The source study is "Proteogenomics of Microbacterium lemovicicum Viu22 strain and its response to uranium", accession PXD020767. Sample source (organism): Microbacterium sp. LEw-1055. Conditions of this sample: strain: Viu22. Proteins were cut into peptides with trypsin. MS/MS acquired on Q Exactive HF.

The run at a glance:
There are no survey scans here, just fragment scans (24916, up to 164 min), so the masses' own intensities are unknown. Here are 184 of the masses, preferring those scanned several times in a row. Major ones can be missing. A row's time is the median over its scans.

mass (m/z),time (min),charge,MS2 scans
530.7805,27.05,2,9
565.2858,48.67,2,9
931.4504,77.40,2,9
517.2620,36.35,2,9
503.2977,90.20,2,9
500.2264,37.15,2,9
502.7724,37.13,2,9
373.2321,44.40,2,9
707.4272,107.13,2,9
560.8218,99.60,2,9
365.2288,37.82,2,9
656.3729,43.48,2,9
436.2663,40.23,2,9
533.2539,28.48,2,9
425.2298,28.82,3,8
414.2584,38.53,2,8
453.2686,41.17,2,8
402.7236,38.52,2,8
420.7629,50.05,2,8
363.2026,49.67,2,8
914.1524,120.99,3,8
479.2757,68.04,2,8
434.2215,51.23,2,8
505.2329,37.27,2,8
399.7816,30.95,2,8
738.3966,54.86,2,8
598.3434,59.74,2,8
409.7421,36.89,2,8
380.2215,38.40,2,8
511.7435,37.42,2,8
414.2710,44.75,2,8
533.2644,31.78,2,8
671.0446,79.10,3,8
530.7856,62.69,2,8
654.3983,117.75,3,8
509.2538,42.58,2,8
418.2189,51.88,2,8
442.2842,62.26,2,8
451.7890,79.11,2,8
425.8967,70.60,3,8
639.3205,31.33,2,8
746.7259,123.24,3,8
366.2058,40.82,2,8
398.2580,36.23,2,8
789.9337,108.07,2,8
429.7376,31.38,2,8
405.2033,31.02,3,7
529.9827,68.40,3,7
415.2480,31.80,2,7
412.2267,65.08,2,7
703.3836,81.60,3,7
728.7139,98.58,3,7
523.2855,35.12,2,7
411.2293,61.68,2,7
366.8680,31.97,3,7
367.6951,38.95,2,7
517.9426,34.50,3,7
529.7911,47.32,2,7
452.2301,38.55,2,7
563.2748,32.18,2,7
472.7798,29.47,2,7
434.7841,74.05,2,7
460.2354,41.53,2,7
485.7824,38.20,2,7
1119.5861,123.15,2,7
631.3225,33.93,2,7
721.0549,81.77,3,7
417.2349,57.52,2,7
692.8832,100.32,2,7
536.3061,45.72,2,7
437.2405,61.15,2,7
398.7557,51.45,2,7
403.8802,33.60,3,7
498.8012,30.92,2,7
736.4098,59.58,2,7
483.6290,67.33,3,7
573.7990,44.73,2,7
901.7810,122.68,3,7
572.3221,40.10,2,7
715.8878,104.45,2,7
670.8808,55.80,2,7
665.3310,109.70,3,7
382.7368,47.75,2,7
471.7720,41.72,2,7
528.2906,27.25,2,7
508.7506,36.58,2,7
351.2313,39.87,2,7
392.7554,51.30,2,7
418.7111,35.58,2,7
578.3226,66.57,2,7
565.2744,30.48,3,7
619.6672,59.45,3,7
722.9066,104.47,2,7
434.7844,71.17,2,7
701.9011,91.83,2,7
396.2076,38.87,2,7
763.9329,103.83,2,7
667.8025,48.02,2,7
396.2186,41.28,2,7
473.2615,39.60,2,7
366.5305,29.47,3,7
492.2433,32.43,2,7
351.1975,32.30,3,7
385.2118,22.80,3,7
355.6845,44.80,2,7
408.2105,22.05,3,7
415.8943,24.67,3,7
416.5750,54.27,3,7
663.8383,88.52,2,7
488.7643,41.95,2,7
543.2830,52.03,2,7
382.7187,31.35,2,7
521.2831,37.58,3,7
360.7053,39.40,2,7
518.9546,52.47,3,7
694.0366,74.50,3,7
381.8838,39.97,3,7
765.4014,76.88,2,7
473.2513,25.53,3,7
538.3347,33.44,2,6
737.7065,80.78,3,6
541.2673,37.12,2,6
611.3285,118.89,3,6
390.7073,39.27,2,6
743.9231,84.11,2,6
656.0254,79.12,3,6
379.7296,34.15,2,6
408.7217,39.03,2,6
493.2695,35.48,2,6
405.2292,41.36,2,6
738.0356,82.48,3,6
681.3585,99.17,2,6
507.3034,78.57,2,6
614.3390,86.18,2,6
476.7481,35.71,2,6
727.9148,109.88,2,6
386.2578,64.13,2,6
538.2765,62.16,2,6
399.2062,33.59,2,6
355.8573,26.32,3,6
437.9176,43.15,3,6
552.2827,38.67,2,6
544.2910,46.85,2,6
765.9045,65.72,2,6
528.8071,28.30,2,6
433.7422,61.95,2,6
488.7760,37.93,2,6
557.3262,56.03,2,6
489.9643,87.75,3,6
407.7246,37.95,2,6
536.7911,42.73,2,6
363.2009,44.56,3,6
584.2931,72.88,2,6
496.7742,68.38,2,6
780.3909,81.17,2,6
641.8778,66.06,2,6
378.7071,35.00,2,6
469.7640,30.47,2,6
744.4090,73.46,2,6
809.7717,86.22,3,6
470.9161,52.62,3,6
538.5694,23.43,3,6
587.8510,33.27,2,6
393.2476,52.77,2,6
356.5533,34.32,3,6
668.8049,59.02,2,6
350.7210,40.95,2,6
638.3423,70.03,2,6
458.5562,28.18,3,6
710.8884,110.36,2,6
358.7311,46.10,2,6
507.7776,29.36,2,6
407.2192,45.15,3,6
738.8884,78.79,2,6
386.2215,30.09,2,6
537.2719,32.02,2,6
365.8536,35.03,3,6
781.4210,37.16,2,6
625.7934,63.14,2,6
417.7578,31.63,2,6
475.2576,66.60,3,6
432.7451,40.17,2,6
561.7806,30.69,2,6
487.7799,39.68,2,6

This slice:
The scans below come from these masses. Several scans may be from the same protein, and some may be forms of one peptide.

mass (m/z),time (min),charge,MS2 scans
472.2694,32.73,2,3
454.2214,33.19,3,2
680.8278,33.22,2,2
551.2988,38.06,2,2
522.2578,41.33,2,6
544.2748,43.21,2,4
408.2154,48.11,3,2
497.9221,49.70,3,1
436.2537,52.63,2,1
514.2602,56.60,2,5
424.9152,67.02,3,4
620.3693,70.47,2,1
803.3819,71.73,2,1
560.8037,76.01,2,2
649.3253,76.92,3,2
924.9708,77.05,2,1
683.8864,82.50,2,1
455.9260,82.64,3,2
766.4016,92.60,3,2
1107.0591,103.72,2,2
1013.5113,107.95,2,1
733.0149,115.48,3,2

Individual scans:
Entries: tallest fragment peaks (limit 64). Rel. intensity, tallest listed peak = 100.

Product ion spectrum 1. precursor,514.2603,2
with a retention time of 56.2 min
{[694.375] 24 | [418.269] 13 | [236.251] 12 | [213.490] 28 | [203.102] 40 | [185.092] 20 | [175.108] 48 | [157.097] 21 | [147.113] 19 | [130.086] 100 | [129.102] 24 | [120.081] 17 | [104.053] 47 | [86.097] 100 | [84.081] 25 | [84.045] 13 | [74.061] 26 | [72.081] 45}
What each peak is:
m/z 147.11: y1
m/z 418.27: y4
m/z 694.38: y6
m/z 203.10: b2
m/z 129.10: y1-H2O
m/z 130.09: y1-NH3
m/z 185.09: b2-H2O
m/z 74.06: a1
m/z 175.11: a2
m/z 84.05: immonium E-H2O
m/z 84.08: immonium K-NH3
m/z 86.10: immonium L/I
m/z 104.05: immonium M
m/z 120.08: immonium F
Peptide: TTMFETGIK, confident

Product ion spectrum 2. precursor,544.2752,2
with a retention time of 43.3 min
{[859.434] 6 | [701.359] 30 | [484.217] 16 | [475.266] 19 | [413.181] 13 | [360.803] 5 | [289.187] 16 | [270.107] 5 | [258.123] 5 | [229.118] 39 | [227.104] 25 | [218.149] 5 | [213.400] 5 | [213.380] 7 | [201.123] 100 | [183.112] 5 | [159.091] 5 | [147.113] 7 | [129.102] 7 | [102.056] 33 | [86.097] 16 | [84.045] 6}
What each peak is:
m/z 147.11: y1
m/z 218.15: y2
m/z 289.19: y3
m/z 475.27: y4
m/z 701.36: y6
m/z 859.43: y8
m/z 229.12: b2
m/z 129.10: y1-H2O
m/z 201.12: a2
m/z 227.10: PE internal
m/z 258.12: WA internal
m/z 413.18: PEW internal
m/z 484.22: PEWA internal
m/z 84.05: immonium E-H2O
m/z 102.06: immonium E
m/z 159.09: immonium W
Peptide: VEGTPEWAAK, confident

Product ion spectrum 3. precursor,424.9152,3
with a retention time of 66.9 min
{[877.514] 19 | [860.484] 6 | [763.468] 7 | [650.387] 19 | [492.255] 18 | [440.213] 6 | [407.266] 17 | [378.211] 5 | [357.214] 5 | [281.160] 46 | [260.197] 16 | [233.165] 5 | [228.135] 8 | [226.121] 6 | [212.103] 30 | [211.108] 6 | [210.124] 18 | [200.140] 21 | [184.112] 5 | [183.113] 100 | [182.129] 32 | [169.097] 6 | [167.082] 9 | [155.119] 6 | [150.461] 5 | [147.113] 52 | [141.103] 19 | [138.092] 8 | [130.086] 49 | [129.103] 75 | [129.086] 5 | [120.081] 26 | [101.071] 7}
What each peak is:
m/z 147.11: y1
m/z 260.20: y2
m/z 407.27: y3
m/z 650.39: y5
m/z 763.47: y6
m/z 877.51: y7
m/z 228.14: b2
m/z 129.10: y1-H2O
m/z 130.09: y1-NH3
m/z 860.48: y7-NH3
m/z 210.12: b2-H2O
m/z 211.11: b2-NH3
m/z 281.16: b3-H2O
m/z 378.21: b4-H2O
m/z 492.26: b5-H2O
m/z 101.07: a1
m/z 200.14: a2
m/z 141.10: AP-CO internal
m/z 169.10: AP internal
m/z 212.10: PN internal
m/z 357.21: LDK internal
m/z 440.21: PNLD internal
m/z 120.08: immonium F
Peptide: QVAPNLDKFLK, confident

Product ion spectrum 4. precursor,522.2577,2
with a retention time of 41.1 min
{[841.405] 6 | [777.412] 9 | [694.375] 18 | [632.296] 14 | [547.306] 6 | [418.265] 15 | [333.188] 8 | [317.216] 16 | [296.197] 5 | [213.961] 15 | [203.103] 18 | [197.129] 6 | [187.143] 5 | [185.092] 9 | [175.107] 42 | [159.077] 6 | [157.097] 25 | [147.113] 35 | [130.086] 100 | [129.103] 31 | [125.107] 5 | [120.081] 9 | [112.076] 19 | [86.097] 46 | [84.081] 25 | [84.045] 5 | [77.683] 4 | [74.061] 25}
Relative to scan 1, the neutral mass is about 15.99 Da heavier. Shared peaks include that scan's b2, y1, y4 and y6.
What each peak is:
m/z 147.11: y1
m/z 317.22: y3
m/z 418.27: y4
m/z 547.31: y5
m/z 694.38: y6
m/z 841.41: y7
m/z 203.10: b2
m/z 129.10: y1-H2O
m/z 130.09: y1-NH3
m/z 777.41: y7-CH4SO
m/z 185.09: b2-H2O
m/z 74.06: a1
m/z 175.11: a2
m/z 159.08: TG internal
m/z 84.05: immonium E-H2O
m/z 84.08: immonium K-NH3
m/z 86.10: immonium L/I
m/z 120.08: immonium F
Peptide: TTM(+15.99)FETGIK, confident

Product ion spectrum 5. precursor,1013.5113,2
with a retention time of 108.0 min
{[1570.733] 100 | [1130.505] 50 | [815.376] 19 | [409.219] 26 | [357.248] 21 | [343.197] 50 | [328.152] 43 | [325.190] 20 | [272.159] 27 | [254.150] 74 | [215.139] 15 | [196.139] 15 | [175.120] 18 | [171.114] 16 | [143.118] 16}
What each peak is:
m/z 175.12: y1
m/z 409.22: y3
m/z 815.38: y7
m/z 1130.51: y10
m/z 1570.73: y14
m/z 215.14: b2
m/z 272.16: b3
m/z 254.15: b3-H2O
m/z 143.12: GI-CO internal
m/z 171.11: GI internal
m/z 328.15: PTE internal
m/z 343.20: TGIA internal
Peptide: LTGIAPTEITDVFGSDAYR, fairly confident
Protein: Methionine--tRNA ligase (metG, A0A147EYG1, Microbacterium testaceum)

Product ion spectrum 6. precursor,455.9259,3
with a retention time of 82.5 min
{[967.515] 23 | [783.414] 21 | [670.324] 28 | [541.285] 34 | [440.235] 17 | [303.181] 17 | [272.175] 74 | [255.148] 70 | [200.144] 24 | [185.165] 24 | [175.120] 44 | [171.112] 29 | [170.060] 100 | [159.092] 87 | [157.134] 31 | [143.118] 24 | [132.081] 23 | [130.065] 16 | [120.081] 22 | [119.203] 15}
What each peak is:
m/z 175.12: y1
m/z 303.18: y2
m/z 440.24: y3
m/z 541.29: y4
m/z 670.32: y5
m/z 783.41: y6
m/z 967.52: y8
m/z 272.18: a2
m/z 143.12: VA-CO internal
m/z 171.11: VA internal
m/z 159.09: immonium W
Peptide: WIVALLETHQR, confident
Protein: Serine--tRNA ligase (serS, A0A2T7WSW0, Microbacterium testaceum)

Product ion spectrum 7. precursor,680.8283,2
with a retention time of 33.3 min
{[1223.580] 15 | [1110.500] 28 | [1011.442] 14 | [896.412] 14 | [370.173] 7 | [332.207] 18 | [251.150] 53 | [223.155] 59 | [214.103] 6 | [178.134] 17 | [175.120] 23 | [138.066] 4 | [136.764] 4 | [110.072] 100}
What each peak is:
m/z 175.12: y1
m/z 896.41: y8
m/z 1011.44: y9
m/z 1110.50: y10
m/z 1223.58: y11
m/z 251.15: b2
m/z 370.17: y3-NH3
m/z 332.21: b3-H2O
m/z 223.16: a2
m/z 110.07: immonium H
Peptide: HLVDSGYTTPDR, fairly confident

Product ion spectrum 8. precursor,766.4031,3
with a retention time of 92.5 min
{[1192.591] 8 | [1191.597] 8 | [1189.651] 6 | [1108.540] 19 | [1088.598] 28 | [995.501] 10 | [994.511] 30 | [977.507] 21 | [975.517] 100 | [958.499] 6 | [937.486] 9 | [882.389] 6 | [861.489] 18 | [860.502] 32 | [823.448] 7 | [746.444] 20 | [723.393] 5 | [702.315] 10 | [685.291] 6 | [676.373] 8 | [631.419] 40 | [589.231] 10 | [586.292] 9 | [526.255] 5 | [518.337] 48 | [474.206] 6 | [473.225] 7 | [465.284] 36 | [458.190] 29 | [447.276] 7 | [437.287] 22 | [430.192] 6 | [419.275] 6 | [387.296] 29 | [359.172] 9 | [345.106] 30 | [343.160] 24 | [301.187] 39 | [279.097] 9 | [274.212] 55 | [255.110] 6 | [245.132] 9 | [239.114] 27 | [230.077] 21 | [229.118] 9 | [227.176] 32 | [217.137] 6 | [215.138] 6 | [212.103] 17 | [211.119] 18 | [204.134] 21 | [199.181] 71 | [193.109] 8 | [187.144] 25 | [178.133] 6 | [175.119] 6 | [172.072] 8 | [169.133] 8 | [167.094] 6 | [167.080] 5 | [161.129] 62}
What each peak is: no assignments
Peptide: not identified

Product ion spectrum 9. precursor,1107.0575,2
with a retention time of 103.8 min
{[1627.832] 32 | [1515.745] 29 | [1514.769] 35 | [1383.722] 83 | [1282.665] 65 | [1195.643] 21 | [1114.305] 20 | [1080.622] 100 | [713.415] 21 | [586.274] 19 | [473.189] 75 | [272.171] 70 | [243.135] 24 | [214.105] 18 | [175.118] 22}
What each peak is:
m/z 175.12: y1
m/z 272.17: y2
m/z 1080.62: y11
m/z 1195.64: y12
m/z 1282.67: y13
m/z 1383.72: y14
m/z 1514.77: y15
m/z 1627.83: y16
m/z 243.14: b2
m/z 473.19: b4
m/z 586.27: b5
Peptide: IEDDILMTSDGPVNLSAGIPR, confident

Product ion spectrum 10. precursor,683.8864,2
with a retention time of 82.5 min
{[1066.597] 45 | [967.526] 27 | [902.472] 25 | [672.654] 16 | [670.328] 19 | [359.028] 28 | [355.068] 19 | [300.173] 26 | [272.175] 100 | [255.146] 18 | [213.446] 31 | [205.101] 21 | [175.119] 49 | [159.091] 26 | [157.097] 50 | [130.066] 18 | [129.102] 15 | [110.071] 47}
What each peak is:
m/z 175.12: y1
m/z 670.33: y5
m/z 967.53: y8
m/z 1066.60: y9
m/z 300.17: b2
m/z 272.18: a2
m/z 110.07: immonium H
m/z 159.09: immonium W
Peptide: WIVALLETHQR via the M+1 peak, leaning
Protein: Serine--tRNA ligase (serS, A0A2T7WSW0, Microbacterium testaceum), if the peptide is right

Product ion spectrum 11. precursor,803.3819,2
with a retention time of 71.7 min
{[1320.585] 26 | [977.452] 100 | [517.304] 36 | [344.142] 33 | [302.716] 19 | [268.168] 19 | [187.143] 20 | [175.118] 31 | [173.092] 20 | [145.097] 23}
What each peak is:
m/z 175.12: y1
m/z 517.30: y5
m/z 977.45: y9
m/z 1320.59: y12
m/z 173.09: b2
m/z 268.17: b3-H2O
m/z 145.10: a2
m/z 344.14: LDD internal
Peptide: ATLDDITDEDAASIR, fairly confident

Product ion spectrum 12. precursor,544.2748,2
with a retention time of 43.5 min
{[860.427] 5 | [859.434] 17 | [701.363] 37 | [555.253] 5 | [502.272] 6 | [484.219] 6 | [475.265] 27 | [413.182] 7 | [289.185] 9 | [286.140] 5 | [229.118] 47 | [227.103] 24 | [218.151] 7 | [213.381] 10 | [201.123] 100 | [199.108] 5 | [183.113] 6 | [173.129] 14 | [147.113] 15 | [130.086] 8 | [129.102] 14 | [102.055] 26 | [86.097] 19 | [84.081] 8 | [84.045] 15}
Same precursor as scan 2 and at about the same time. The peaks in common include scan 2's b2, y1, y2, y3, y4, y6 and y8.
What each peak is:
m/z 147.11: y1
m/z 218.15: y2
m/z 289.19: y3
m/z 475.27: y4
m/z 701.36: y6
m/z 859.43: y8
m/z 229.12: b2
m/z 286.14: b3
m/z 129.10: y1-H2O
m/z 130.09: y1-NH3
m/z 201.12: a2
m/z 199.11: TP internal
m/z 227.10: PE internal
m/z 413.18: PEW internal
m/z 484.22: PEWA internal
m/z 555.25: PEWAA internal
m/z 84.05: immonium E-H2O
m/z 84.08: immonium K-NH3
m/z 102.06: immonium E
Peptide: VEGTPEWAAK, confident

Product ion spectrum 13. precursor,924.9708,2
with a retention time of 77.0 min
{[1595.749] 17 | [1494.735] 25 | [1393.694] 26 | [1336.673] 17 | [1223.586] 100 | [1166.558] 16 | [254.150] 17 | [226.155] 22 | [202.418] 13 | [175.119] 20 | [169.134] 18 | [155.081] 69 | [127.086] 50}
What each peak is:
m/z 175.12: y1
m/z 1166.56: y10
m/z 1223.59: y11
m/z 1336.67: y12
m/z 1393.69: y13
m/z 1494.74: y14
m/z 155.08: b2
m/z 254.15: b3
m/z 127.09: a2
m/z 226.16: a3
Peptide: GPVTTGLGYEEAGVTLER, fairly confident

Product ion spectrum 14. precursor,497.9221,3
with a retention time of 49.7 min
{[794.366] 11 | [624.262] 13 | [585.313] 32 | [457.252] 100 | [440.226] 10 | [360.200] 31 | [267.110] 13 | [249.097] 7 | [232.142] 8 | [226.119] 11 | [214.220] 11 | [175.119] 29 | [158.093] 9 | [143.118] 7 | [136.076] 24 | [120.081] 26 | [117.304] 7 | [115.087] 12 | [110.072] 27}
What each peak is:
m/z 175.12: y1
m/z 232.14: y2
m/z 360.20: y3
m/z 457.25: y4
m/z 585.31: y6
m/z 624.26: b5
m/z 794.37: b7
m/z 158.09: y1-NH3
m/z 440.23: y4-NH3
m/z 226.12: PQ internal
m/z 249.10: EH-H2O internal
m/z 267.11: EH internal
m/z 110.07: immonium H
Peptide: LDEHEIGLGAPQGR, confident

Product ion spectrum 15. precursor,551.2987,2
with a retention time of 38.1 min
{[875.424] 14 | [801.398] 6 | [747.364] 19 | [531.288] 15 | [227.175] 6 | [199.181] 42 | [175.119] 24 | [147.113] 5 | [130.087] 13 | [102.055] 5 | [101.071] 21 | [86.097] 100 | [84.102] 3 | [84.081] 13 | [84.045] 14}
What each peak is:
m/z 175.12: y1
m/z 531.29: y4
m/z 747.36: y6
m/z 875.42: y7
m/z 227.18: b2
m/z 199.18: a2
m/z 84.05: immonium E-H2O
m/z 86.10: immonium L/I
m/z 101.07: immonium Q
m/z 102.06: immonium E
Peptide: LIQSEIQDR, confident

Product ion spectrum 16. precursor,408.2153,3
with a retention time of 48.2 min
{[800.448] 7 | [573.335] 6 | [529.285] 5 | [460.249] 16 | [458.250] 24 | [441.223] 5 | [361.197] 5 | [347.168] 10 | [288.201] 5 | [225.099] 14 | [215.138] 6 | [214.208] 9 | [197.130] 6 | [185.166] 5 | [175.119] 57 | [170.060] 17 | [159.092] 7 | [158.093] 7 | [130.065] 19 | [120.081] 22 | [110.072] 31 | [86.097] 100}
What each peak is:
m/z 175.12: y1
m/z 361.20: y2
m/z 458.25: y3
m/z 529.29: y4
m/z 800.45: y7
m/z 158.09: y1-NH3
m/z 441.22: y3-NH3
m/z 460.25: y8-H2O 2+
m/z 225.10: HS internal
m/z 86.10: immonium L/I
m/z 110.07: immonium H
m/z 159.09: immonium W
Peptide: VADHSALAPWR, confident

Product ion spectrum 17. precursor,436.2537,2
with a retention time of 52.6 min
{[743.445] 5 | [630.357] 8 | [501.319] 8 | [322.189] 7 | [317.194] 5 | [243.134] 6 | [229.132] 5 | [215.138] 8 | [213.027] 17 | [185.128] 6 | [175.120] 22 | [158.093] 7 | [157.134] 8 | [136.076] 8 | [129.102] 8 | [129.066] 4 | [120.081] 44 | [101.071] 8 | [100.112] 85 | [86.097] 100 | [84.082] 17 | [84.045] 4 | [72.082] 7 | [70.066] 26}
What each peak is:
m/z 175.12: y1
m/z 317.19: y3
m/z 501.32: y5
m/z 630.36: y6
m/z 743.45: y7
m/z 129.07: b2
m/z 158.09: y1-NH3
m/z 229.13: y2-NH3
m/z 101.07: a2
m/z 157.13: AL-CO internal
m/z 185.13: AL internal
m/z 215.14: LE-CO internal
m/z 243.13: LE internal
m/z 84.05: immonium E-H2O
m/z 86.10: immonium L/I
Peptide: GALEALAAR, confident

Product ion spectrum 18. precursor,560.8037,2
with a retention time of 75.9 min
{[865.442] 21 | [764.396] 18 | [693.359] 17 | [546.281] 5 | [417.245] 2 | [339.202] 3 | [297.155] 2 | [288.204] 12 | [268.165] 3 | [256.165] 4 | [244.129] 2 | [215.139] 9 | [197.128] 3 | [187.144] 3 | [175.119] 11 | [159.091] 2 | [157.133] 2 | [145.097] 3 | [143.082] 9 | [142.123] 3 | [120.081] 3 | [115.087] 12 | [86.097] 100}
What each peak is:
m/z 175.12: y1
m/z 288.20: y2
m/z 417.25: y3
m/z 546.28: y4
m/z 693.36: y5
m/z 764.40: y6
m/z 865.44: y7
m/z 143.08: b2
m/z 256.17: b3
m/z 339.20: b4-H2O
m/z 115.09: a2
m/z 187.14: IT-CO internal
m/z 197.13: IT-H2O internal
m/z 215.14: IT internal
m/z 86.10: immonium L/I
m/z 120.08: immonium F
Peptide: AAITAFEELR, confident
Protein: Serine--tRNA ligase (serS, A0A2T7WSW0, Microbacterium testaceum)

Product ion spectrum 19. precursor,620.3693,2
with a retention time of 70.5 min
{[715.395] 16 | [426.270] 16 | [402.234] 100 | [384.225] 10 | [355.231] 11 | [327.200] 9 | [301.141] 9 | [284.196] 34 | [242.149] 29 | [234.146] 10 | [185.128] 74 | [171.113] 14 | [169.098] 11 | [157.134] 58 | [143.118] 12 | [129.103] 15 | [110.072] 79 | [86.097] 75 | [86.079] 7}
What each peak is:
m/z 234.15: y2
m/z 402.23: y4
m/z 715.40: y7
m/z 185.13: b2
m/z 284.20: b3
m/z 355.23: b4
m/z 426.27: b5
m/z 129.10: y1-H2O
m/z 384.23: y4-H2O
m/z 157.13: a2
m/z 143.12: VA-CO internal
m/z 169.10: PA internal
m/z 171.11: VA internal
m/z 242.15: VAA internal
m/z 86.10: immonium L/I
Peptide: ALVAAVLAEPASK, confident

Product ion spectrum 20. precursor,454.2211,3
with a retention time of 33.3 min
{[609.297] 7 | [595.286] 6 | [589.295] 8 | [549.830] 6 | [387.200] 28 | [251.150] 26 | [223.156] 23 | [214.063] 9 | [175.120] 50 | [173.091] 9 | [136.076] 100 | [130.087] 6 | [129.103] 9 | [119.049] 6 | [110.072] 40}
What each peak is:
m/z 175.12: y1
m/z 387.20: y3
m/z 589.30: y5
m/z 251.15: b2
m/z 609.30: b6
m/z 223.16: a2
m/z 110.07: immonium H
m/z 136.08: immonium Y
Peptide: HLVDSGYTTPDR, fairly confident

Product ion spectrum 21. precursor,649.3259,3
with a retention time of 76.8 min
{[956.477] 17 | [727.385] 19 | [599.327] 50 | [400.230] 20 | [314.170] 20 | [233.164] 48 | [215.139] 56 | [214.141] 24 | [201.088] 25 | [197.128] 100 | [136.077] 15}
What each peak is:
m/z 400.23: y4
m/z 599.33: y6
m/z 727.39: y7
m/z 956.48: y10
m/z 233.16: a2
m/z 314.17: LAE internal
Peptide: FLAELEASESAAQAQGPRA, tentative

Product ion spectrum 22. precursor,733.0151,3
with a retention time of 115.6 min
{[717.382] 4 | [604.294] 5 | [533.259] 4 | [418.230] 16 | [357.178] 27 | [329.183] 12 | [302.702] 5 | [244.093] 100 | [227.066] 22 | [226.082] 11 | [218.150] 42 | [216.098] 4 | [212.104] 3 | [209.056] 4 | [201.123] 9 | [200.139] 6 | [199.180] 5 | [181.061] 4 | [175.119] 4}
What each peak is: no assignments
Peptide: unassigned

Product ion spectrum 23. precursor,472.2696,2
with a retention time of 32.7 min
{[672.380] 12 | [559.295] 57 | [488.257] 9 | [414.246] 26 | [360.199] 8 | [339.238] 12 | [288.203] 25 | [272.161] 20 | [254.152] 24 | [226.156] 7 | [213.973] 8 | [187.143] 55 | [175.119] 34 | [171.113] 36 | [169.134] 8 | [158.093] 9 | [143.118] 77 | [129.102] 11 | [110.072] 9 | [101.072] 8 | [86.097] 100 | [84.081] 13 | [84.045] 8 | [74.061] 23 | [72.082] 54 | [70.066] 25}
What each peak is:
m/z 175.12: y1
m/z 360.20: y3
m/z 488.26: y4
m/z 559.30: y5
m/z 672.38: y6
m/z 171.11: b2
m/z 272.16: b3
m/z 158.09: y1-NH3
m/z 254.15: b3-H2O
m/z 143.12: a2
m/z 74.06: immonium T
m/z 84.05: immonium Q-NH3
m/z 86.10: immonium L/I
m/z 101.07: immonium Q
Peptide: GLTIAQQGR, confident

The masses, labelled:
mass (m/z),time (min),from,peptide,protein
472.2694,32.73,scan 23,GLTIAQQGR,-
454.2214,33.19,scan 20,HLVDSGYTTPDR,-
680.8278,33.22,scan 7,HLVDSGYTTPDR,-
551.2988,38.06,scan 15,LIQSEIQDR,-
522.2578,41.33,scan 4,TTM(+15.99)FETGIK,-
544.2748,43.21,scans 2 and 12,VEGTPEWAAK,-
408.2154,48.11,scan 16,VADHSALAPWR,-
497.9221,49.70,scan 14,LDEHEIGLGAPQGR,-
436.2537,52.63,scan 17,GALEALAAR,-
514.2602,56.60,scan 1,TTMFETGIK,-
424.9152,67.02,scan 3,QVAPNLDKFLK,-
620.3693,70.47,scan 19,ALVAAVLAEPASK,-
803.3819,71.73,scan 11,ATLDDITDEDAASIR,-
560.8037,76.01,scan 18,AAITAFEELR,serS
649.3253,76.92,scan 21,FLAELEASESAAQAQGPRA (uncertain),-
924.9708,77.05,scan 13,GPVTTGLGYEEAGVTLER,-
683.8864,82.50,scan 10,WIVALLETHQR via the M+1 peak (uncertain),"serS, if the peptide is right"
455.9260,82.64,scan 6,WIVALLETHQR,serS
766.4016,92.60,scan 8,not assigned,-
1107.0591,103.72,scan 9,IEDDILMTSDGPVNLSAGIPR,-
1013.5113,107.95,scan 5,LTGIAPTEITDVFGSDAYR,metG
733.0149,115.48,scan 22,not assigned,-

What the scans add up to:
- Scans 6 and 18: 2 peptides of Serine--tRNA ligase (serS, A0A2T7WSW0, Microbacterium testaceum). These scans cover residues 40-49 and 387-397 of its 422 residues. Scan 10 may belong here too.